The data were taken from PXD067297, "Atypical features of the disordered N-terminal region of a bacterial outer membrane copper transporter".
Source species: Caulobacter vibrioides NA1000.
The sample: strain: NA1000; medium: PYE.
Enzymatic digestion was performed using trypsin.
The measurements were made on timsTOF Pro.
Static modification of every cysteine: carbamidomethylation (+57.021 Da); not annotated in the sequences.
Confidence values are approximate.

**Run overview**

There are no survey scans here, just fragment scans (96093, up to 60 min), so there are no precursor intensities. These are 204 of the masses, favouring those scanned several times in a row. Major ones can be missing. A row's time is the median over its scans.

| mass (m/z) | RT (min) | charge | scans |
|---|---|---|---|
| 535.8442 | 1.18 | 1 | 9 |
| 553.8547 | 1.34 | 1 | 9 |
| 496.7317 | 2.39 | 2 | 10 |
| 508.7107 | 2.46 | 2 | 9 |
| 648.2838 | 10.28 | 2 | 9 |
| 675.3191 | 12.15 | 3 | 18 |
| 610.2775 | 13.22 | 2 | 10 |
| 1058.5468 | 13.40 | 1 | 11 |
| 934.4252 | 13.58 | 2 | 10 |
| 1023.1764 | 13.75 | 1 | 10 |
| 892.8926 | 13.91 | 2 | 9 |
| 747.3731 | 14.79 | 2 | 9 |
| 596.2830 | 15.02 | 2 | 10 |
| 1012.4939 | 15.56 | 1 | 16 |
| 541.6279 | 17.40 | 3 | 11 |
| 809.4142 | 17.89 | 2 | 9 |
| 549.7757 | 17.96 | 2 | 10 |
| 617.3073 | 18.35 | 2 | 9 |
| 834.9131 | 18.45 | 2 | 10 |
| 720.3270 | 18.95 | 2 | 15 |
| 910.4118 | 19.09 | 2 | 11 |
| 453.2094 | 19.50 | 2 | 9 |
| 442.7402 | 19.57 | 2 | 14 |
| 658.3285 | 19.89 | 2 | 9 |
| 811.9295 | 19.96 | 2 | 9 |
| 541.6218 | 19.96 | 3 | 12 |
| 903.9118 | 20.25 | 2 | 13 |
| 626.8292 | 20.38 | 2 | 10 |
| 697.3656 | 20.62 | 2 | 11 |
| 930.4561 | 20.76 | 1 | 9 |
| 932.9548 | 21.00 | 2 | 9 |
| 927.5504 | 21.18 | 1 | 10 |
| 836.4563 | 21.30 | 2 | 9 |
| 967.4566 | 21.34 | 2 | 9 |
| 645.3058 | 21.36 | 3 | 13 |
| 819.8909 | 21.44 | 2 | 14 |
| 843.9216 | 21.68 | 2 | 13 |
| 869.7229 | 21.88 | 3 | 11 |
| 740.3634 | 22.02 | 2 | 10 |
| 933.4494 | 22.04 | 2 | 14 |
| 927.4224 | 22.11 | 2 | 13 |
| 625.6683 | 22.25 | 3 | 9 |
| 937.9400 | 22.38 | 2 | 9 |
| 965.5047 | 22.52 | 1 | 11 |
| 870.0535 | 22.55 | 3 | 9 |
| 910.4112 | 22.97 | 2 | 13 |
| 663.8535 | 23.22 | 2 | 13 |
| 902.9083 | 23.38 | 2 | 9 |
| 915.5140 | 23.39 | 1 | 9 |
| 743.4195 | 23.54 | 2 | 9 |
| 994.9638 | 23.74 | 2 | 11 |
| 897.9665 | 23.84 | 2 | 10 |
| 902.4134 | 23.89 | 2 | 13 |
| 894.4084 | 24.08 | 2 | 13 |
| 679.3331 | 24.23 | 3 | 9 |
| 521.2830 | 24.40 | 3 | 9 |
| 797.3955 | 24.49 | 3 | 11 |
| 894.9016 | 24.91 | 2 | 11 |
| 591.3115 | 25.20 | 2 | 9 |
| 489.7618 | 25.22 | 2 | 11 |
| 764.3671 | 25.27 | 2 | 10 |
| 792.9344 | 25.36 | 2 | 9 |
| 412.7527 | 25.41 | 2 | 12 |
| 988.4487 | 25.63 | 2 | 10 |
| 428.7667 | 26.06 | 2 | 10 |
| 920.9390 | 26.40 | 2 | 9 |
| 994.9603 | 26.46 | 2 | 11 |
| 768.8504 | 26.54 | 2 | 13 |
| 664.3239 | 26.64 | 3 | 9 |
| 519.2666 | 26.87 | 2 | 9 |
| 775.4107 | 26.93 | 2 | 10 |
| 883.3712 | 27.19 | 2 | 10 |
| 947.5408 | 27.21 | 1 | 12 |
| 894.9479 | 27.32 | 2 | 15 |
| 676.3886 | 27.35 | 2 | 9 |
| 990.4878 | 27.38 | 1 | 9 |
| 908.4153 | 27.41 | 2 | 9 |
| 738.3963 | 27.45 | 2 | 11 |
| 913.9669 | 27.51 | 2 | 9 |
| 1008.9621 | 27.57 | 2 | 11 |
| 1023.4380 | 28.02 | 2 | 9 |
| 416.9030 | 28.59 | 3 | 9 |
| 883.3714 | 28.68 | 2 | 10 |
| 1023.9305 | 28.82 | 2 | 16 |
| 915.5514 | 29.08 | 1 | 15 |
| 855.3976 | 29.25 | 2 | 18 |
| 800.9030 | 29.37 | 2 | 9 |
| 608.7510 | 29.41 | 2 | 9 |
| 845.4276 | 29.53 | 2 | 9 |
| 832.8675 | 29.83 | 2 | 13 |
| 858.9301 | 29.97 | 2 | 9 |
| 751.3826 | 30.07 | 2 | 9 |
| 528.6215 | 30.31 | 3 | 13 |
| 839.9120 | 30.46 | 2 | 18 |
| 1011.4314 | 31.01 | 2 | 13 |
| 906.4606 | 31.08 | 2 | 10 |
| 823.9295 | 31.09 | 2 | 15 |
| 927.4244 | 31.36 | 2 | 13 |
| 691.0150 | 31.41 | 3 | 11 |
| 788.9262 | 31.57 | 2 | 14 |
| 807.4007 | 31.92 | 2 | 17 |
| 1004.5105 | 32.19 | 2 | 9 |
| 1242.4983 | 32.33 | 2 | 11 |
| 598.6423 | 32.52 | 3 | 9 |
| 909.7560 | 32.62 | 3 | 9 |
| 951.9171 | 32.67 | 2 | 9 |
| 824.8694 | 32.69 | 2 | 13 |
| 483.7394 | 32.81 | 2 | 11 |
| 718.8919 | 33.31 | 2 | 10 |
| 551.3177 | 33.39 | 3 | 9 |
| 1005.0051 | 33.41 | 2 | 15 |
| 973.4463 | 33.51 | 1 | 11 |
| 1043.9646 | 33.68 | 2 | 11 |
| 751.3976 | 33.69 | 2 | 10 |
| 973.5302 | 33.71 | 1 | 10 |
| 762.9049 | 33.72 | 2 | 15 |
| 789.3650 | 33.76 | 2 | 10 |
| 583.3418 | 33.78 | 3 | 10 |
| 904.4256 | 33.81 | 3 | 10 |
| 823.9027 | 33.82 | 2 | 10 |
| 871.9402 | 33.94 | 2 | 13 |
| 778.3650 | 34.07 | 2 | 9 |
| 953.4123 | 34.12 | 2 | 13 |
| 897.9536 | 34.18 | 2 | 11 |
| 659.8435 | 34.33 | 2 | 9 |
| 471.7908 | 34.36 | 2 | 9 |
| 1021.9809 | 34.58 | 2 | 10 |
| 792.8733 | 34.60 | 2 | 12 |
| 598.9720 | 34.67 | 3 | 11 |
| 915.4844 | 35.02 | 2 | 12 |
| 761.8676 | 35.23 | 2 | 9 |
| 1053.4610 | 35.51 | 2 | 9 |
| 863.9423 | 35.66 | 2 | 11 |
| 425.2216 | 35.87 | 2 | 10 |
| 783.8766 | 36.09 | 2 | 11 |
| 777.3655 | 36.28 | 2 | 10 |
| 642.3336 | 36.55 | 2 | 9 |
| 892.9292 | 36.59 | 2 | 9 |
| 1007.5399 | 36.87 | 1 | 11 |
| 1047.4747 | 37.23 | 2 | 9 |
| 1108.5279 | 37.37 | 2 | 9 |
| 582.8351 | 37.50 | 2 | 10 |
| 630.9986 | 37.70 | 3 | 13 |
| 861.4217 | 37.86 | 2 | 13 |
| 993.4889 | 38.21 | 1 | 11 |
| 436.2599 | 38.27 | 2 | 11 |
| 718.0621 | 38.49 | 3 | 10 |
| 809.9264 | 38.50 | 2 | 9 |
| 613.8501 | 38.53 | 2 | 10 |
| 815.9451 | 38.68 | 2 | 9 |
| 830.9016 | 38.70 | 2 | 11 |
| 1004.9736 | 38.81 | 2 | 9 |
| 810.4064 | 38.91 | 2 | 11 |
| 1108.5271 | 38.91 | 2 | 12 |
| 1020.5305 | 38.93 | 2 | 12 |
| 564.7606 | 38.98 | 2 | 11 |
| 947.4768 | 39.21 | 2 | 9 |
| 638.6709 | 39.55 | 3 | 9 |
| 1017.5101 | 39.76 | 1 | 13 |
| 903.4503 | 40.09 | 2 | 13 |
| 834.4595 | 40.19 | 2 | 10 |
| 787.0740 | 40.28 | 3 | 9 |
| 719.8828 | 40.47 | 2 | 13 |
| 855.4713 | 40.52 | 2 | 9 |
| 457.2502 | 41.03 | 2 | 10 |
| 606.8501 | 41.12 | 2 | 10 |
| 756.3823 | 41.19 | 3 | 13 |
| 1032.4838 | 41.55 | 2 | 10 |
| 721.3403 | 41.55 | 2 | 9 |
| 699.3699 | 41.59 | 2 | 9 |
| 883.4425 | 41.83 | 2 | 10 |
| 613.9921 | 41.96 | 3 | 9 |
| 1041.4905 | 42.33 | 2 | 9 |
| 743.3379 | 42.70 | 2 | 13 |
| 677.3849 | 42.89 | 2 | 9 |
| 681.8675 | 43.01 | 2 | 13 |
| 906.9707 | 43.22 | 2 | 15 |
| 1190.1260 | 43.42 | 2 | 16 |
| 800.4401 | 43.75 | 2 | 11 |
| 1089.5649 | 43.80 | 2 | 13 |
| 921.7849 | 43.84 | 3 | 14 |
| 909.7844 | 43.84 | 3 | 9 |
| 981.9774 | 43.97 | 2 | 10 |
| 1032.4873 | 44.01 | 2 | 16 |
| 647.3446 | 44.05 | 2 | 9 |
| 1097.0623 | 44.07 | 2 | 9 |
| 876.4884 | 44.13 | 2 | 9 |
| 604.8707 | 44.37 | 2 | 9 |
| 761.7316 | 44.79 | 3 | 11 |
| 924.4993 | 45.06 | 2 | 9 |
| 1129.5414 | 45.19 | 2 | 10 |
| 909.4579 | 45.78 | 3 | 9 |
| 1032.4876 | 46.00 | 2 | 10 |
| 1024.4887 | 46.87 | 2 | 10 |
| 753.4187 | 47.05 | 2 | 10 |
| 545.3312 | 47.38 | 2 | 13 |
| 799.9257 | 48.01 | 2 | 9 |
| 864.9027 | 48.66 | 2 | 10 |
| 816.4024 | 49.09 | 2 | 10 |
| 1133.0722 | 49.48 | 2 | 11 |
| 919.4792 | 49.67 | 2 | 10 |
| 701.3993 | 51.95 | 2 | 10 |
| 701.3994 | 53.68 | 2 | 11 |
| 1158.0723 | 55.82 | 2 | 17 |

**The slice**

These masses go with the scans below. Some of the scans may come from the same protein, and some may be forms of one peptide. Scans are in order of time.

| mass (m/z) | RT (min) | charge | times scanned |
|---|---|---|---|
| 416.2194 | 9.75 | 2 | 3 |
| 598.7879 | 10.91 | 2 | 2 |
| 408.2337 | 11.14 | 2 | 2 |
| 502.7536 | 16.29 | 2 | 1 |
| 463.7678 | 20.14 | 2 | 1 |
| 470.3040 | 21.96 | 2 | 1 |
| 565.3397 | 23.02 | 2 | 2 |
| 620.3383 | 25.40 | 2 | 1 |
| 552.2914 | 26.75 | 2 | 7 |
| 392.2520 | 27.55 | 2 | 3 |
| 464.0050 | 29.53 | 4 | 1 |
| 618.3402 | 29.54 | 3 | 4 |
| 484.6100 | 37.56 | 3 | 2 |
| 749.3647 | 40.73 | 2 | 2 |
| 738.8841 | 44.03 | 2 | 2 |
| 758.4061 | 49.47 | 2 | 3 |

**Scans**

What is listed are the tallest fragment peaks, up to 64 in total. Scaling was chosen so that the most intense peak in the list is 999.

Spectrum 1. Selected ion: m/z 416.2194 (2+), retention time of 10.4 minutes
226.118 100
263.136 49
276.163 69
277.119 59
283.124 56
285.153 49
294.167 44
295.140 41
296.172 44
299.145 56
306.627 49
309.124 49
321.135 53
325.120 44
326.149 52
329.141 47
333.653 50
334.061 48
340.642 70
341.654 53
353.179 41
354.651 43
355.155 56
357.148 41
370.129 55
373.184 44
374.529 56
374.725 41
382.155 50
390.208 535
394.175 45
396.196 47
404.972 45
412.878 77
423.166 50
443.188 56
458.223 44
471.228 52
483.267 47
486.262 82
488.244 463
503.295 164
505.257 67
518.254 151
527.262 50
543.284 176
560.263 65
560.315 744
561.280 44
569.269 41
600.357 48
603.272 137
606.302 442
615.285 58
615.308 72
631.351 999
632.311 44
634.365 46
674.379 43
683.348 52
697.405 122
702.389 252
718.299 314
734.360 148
Peaks accounted for:
ion	m/z
y3 +SQR	390.208
y4 +L	503.295
y5 +G	560.315
y6 +A	631.351
y7 +A	702.389
b4	329.141
y3-NH3	373.184
y4-NH3	486.262
y5-NH3	543.284
Ranking:
1. EAAGLSQR	99%

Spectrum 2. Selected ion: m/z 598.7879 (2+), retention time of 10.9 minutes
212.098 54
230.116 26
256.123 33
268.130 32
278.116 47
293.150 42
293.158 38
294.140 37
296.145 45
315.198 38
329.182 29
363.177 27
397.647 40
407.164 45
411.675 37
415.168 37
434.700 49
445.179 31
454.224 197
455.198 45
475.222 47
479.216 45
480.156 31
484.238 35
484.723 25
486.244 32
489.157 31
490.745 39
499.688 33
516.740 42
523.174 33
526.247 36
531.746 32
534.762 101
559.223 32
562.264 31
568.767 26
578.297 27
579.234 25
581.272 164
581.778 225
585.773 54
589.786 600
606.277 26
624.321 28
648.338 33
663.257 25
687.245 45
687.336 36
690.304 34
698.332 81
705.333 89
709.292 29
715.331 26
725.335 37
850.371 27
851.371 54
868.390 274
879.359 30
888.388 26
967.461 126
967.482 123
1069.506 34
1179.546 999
Peaks accounted for:
ion	m/z
y4	454.224
y5^2 +H	296.145
y6 +N	705.333
y7 +Y	868.390
y7^2	434.700
y8 +V	967.461
y8^2	484.238
y9^2 +T	534.762
b2 +QT	230.116
b3 +V	329.182
b5 +YN	606.277
y7-H2O	850.371
y7-NH3	851.371
y9-NH3^2	526.247
b4-NH3	475.222
b6-H2O	725.335
b6-H2O^2	363.177
b7-H2O	888.388
b9-H2O^2	516.740
a5	578.297
precursor-H2O^2	589.786
int HYGS	445.179
Ranking:
1. QTVYNHYGSK	99%

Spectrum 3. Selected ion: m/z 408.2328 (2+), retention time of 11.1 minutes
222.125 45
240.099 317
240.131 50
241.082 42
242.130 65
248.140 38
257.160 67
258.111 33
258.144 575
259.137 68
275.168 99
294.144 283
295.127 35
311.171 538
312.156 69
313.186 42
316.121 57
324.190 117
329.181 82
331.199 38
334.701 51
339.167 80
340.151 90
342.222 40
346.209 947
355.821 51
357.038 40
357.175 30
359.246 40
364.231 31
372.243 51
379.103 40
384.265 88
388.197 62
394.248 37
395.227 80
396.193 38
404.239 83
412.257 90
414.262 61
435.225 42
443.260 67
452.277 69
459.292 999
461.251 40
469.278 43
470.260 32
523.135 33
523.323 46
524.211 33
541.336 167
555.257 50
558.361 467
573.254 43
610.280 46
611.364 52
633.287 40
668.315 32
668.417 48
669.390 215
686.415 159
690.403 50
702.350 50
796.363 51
Peaks accounted for:
ion	m/z
y2 +QK	275.168
y3 +A	346.209
y4 +I	459.292
y5 +V	558.361
y6 +Q	686.415
b2 +EQ	258.111
b3 +V	357.175
b4 +I	470.260
y2-H2O	257.160
y2-NH3	258.144
y5-NH3	541.336
y6-NH3	669.390
b2-H2O	240.099
b2-NH3	241.082
b3-H2O	339.167
b3-NH3	340.151
a3	329.181
int IAQ	313.186
int QVIA	412.257
Ranking:
1. EQVIAQK	99%

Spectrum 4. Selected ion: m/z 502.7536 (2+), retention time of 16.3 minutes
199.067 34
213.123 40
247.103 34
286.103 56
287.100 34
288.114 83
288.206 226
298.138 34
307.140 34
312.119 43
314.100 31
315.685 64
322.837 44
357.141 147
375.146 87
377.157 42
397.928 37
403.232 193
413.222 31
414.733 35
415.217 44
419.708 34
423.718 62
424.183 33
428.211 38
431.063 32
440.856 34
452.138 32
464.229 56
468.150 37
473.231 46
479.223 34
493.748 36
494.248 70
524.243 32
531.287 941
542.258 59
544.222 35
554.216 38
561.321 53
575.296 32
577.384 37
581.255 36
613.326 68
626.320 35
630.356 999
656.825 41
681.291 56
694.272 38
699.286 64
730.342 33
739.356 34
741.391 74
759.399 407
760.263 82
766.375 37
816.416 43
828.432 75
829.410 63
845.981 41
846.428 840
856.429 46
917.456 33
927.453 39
Peaks accounted for:
ion	m/z
y2 +LR	288.206
y3 +D	403.232
y4 +Q	531.287
y5 +V	630.356
y5^2	315.685
y6 +E	759.399
y7 +S	846.428
y7^2	423.718
y8 +A	917.456
b4	375.146
y5-NH3	613.326
y6-H2O	741.391
y7-H2O	828.432
y7-NH3	829.410
b4-H2O	357.141
b7-H2O	699.286
precursor-H2O^2	493.748
precursor-NH3^2	494.248
Ranking:
1. SASEVQDLR	99%

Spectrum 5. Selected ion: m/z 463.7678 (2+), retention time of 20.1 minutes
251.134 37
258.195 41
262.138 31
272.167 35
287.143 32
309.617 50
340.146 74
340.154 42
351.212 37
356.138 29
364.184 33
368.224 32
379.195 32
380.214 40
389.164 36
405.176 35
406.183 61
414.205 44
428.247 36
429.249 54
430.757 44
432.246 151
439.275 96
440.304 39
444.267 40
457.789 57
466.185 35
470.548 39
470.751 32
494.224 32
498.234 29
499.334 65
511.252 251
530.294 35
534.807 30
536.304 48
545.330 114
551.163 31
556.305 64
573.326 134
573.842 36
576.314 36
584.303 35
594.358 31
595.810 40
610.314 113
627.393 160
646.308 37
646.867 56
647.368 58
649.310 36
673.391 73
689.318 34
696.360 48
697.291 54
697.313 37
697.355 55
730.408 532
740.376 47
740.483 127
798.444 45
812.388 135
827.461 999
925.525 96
Peaks accounted for:
ion	m/z
y4	432.246
y5 +I	545.330
y6 +Q	673.391
y7 +G	730.408
y8 +P	827.461
b6	610.314
int PGQID	511.252
Ranking:
1. VPGQIDVAK	99%

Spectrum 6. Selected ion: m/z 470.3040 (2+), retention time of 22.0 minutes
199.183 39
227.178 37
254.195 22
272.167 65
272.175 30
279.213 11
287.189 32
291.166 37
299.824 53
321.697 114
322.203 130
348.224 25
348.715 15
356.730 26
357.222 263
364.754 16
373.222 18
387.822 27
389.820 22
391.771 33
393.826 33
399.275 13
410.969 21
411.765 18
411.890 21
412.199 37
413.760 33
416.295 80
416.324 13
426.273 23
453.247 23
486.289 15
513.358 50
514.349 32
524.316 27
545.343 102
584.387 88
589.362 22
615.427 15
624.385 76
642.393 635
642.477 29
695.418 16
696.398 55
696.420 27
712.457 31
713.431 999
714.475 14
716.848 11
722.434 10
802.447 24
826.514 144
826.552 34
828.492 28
Peaks accounted for:
ion	m/z
y3 +LKR	416.295
y4 +E	545.343
y5 +P	642.393
y5^2	321.697
y6 +A	713.431
y6^2	357.222
y7 +I	826.514
y7^2	413.760
b2 +II	227.178
b5 +APE	524.316
y3-NH3	399.275
y5-H2O	624.385
y6-H2O	695.418
y6-NH3	696.398
a2	199.183
Ranking:
1. IIAPELKR	99%

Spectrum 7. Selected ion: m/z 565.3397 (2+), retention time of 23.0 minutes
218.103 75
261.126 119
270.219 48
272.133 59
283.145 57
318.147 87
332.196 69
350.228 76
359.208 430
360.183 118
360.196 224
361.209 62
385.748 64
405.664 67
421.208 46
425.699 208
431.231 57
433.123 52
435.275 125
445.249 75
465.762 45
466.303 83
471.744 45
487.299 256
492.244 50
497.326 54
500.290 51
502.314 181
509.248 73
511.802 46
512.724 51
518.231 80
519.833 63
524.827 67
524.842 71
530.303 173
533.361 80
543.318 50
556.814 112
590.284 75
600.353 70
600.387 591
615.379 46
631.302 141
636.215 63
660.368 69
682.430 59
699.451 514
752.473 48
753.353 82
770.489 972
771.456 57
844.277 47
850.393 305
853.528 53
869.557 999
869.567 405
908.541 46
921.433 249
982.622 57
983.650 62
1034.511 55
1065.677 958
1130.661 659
Peaks accounted for:
ion	m/z
y3 +PSR	359.208
y4 +K	487.299
y5 +I	600.387
y6 +V	699.451
y6^2	350.228
y7 +A	770.489
y7^2	385.748
y8 +V	869.557
y8^2	435.275
y9 +I	982.622
b2 +M[+15.9949]I	261.126
b3 +V	360.196
b4 +A	431.231
b5 +V	530.303
y6-NH3	682.430
y7-H2O	752.473
b5-CH4SO	466.303
a3	332.196
Ranking:
1. M[+15.9949]IVAVIKPSR	99%

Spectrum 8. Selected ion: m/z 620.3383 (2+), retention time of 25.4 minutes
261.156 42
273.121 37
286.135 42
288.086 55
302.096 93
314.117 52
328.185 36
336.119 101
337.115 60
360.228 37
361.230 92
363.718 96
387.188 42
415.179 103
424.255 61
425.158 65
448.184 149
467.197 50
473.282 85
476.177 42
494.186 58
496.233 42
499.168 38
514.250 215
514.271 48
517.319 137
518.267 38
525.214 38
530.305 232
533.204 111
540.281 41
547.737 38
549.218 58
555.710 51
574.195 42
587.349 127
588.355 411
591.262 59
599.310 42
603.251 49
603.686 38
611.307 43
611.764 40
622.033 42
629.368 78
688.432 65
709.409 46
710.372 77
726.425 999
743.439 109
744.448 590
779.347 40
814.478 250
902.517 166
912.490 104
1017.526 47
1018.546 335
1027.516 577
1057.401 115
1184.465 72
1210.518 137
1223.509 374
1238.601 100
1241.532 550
Peaks accounted for:
ion	m/z
y4	473.282
y5 +G	530.305
y6 +V	629.368
y7 +P	726.425
y7^2	363.718
y9 +GE	912.490
y10 +D	1027.516
b3 +LVD	328.185
b5 +GE	514.250
b6 +P	611.307
b7 +V	710.372
int DGE	302.096
Ranking:
1. LVDGEPVGAINR	99%

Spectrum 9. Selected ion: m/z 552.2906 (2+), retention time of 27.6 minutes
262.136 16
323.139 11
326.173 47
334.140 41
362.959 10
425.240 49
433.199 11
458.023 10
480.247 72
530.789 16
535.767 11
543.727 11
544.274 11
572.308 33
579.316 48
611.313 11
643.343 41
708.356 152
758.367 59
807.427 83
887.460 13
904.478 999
Peaks accounted for:
ion	m/z
y2 +DK	262.136
y4 +FA	480.247
y5 +V	579.316
y6 +E	708.356
y7 +V	807.427
y8 +P	904.478
y8-NH3	887.460
int PVE	326.173
int FAD	334.140
int PVEV	425.240
int PVEVF	572.308
int PVEVFA	643.343
Ranking:
1. AQPVEVFADK	99%

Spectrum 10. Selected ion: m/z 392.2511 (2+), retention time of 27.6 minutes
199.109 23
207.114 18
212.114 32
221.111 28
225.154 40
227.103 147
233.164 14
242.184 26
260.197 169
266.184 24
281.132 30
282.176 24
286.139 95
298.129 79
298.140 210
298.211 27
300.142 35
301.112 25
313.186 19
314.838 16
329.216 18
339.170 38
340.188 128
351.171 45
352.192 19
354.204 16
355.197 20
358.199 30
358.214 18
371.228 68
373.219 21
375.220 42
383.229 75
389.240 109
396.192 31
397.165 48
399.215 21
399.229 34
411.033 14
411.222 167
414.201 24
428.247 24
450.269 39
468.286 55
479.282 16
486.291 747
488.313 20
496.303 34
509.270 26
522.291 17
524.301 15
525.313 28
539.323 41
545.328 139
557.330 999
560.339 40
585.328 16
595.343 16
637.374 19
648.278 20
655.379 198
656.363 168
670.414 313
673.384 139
Relative to scan 6, the neutral mass is about 156.11 Da lighter. Shifted by that mass: that scan's y3 to 260.197 (y2 here), y4 to 389.240 (y3 here), y5 to 486.291 (y4 here), y6 to 557.330 (y5 here), y7 to 670.414 (y6 here).
Peaks accounted for:
ion	m/z
y2 +LK	260.197
y3 +E	389.240
y4 +P	486.291
y5 +A	557.330
y6 +I	670.414
b3 +IIA	298.211
b5 +PE	524.301
y2-H2O	242.184
y3-H2O	371.228
y4-H2O	468.286
y5-H2O	539.323
int PE-CO	199.109
int PE	227.103
int APE	298.140
int PEL	340.188
int IAPE	411.222
Ranking:
1. IIAPELK	99%

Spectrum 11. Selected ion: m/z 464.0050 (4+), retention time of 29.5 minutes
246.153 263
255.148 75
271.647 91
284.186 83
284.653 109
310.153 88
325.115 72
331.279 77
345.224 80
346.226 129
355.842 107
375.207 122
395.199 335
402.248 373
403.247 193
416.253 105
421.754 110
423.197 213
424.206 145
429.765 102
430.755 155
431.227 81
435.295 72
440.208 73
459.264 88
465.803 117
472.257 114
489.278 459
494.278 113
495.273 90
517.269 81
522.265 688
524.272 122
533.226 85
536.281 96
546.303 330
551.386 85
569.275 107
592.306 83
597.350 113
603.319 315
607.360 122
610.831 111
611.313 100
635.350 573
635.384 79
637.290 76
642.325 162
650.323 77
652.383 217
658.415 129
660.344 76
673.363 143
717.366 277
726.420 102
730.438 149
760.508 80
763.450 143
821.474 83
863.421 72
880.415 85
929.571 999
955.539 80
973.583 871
Peaks accounted for:
ion	m/z
y2 +AR	246.153
y3 +V	345.224
y4 +G	402.248
y5 +S	489.278
y6 +G	546.303
y7 +G	603.319
y8 +G	660.344
y9 +G	717.366
y10 +Y	880.415
b4	423.197
b5 +V	522.265
b6 +L	635.350
b7 +K	763.450
b8^2 +P	430.755
b9 +L	973.583
y5-NH3	472.257
y8-H2O	642.325
b8-H2O^2	421.754
a6	607.360
int PLYG	431.227
Ranking:
1. HGDIVLKPLYGGGGSGVAR	99%

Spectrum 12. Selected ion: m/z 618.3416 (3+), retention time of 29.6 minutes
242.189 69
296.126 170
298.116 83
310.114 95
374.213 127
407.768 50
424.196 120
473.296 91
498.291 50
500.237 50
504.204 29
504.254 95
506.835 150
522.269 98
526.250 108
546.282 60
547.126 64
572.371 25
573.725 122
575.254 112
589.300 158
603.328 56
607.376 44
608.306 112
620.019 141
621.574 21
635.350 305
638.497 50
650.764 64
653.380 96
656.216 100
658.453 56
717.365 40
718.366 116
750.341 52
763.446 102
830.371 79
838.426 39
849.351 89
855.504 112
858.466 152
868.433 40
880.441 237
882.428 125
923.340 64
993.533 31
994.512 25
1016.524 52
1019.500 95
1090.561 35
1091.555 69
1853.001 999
The same neutral mass as scan 11, in a different charge state and at about the same time. The peaks in common include scan 11's b5, b6, b7, y7 and y9.
Peaks accounted for:
ion	m/z
y7	603.328
y9 +GG	717.365
y10 +Y	880.441
y12 +PL	1090.561
y18^2	858.466
b3 +HGD	310.114
b5 +IV	522.269
b6 +L	635.350
b7 +K	763.446
b5-H2O	504.254
precursor	1853.001
Ranking:
1. HGDIVLKPLYGGGGSGVAR	90%

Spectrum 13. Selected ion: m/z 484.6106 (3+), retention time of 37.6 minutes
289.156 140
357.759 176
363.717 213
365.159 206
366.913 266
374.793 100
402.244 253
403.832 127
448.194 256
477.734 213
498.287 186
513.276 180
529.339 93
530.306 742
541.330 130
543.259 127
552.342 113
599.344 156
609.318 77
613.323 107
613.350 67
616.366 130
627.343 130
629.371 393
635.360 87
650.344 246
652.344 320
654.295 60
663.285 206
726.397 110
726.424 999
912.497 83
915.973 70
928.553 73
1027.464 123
Against scan 8, the neutral mass is about 212.15 Da heavier. The peaks in common include scan 8's y5, y6, y7, y7^2 and y9. Shifted by that mass: scan 8's b5 to 726.397 (b7 here).
Peaks accounted for:
ion	m/z
y2 +NR	289.156
y3 +I	402.244
y5 +GA	530.306
y6 +V	629.371
y7 +P	726.424
y7^2	363.717
y9 +GE	912.497
b7	726.397
y5-NH3	513.276
Ranking:
1. VLLVDGEPVGAINR	90%

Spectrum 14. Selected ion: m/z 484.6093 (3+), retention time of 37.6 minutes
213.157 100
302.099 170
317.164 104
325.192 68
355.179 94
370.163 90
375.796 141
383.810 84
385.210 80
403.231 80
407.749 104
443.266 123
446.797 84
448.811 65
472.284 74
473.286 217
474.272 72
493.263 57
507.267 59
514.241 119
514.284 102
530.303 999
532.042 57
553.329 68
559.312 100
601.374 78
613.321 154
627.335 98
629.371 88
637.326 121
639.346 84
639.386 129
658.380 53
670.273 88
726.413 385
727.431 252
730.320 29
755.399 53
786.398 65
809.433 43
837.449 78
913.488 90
The same precursor as scan 13 and at about the same time. The peaks in common include that scan's b7, y5 and y6.
Peaks accounted for:
ion	m/z
y4	473.286
y5 +G	530.303
y6 +V	629.371
b2 +VL	213.157
b7	726.413
y8-H2O	837.449
int DGE	302.099
int LVDG	385.210
Ranking:
1. VLLVDGEPVGAINR	90%

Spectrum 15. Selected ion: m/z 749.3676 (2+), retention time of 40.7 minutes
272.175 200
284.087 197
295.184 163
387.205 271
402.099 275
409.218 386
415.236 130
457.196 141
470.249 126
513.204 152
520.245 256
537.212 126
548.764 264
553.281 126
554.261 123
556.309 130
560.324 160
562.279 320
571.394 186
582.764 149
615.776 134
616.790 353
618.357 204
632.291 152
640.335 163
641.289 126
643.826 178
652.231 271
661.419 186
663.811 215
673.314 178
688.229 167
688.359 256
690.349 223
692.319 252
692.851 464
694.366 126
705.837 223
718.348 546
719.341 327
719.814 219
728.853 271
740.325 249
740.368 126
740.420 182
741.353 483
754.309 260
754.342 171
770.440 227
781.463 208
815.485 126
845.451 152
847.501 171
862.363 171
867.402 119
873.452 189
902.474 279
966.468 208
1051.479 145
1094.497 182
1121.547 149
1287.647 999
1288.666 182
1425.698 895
Peaks accounted for: none
Ranking: unassigned

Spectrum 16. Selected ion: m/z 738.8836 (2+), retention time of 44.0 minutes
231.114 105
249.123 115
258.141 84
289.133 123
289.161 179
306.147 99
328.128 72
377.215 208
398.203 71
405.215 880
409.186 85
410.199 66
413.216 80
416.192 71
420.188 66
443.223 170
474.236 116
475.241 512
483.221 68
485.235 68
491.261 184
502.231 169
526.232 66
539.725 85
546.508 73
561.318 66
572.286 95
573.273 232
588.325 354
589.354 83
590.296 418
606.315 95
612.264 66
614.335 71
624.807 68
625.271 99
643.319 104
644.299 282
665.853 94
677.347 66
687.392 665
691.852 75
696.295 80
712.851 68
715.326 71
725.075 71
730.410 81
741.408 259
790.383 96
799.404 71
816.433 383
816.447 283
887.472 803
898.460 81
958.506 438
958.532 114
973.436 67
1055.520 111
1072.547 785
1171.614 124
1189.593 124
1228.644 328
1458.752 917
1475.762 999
Peaks accounted for:
ion	m/z
y2 +NR	289.161
y3 +W	475.241
y4 +L	588.325
y5 +V	687.392
y6 +E	816.433
y7 +A	887.472
y8 +A	958.506
y9 +N	1072.547
y10 +V	1171.614
y11 +G	1228.644
b2 +FT	249.123
b3 +G	306.147
b4 +V	405.215
b6 +NA	590.296
b8 +AE	790.383
y6-NH3	799.404
y9-NH3	1055.520
y11-NH3^2	606.315
b2-H2O	231.114
b5-NH3	502.231
b6-H2O	572.286
b6-NH3	573.273
b7-H2O	643.319
b7-NH3	644.299
a4	377.215
Ranking:
1. FTGVNAAEVLWNR	99%

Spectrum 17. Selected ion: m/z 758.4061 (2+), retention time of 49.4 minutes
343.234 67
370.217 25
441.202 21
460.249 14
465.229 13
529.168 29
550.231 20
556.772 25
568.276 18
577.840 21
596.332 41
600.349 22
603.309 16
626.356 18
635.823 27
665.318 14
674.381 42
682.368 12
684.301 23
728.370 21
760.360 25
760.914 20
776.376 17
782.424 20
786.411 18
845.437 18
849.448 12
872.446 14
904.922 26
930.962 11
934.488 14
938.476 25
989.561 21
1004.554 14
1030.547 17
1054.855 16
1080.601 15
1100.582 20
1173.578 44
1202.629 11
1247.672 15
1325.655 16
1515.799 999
Peaks accounted for: none
Ranking: unassigned

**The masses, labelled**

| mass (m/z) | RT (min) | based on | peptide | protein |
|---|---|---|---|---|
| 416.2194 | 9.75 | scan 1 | EAAGLSQR | Helix-turn-helix transcriptional regulator (A0A0H3C777) |
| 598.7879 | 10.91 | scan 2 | QTVYNHYGSK | TetR-family transcriptional regulator (A0A0H3CE71) |
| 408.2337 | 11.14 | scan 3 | EQVIAQK | gshB |
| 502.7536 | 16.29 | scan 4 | SASEVQDLR | Helix-turn-helix transcriptional regulator (A0A0H3C777) |
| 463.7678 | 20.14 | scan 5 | VPGQIDVAK | TetR-family transcriptional regulator (A0A0H3CE71) |
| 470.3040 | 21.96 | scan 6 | IIAPELKR | gshB |
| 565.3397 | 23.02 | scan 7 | M[+15.9949]IVAVIKPSR | glnC |
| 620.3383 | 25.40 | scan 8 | LVDGEPVGAINR | gshB |
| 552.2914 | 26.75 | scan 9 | AQPVEVFADK | gshB |
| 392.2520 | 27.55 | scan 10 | IIAPELK | gshB |
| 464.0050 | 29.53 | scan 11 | HGDIVLKPLYGGGGSGVAR | gshB |
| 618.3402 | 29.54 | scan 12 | HGDIVLKPLYGGGGSGVAR | gshB |
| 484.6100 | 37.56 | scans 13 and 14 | VLLVDGEPVGAINR | gshB |
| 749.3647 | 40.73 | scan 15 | unlabelled | - |
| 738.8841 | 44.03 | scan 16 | FTGVNAAEVLWNR | gshB |
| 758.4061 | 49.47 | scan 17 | unlabelled | - |

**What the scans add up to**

- Scans 1 and 4: 2 peptides of Helix-turn-helix transcriptional regulator (CCNA_01058, A0A0H3C777). These scans cover residues 9-17 and 29-36 of its 99 residues.
- Scans 2 and 5: 2 peptides of TetR-family transcriptional regulator (CCNA_03832, A0A0H3CE71). These scans cover residues 4-12 and 45-54 of its 202 residues.
- Scans 3, 6, 8, 9, 10, 11, 12, 13, 14 and 16: 8 peptides of Glutathione synthetase (gshB, Q9ABS9). These scans cover residues 55-64, 155-173, 194-200, 212-225, 257-264 and 296-308 of its 317 residues.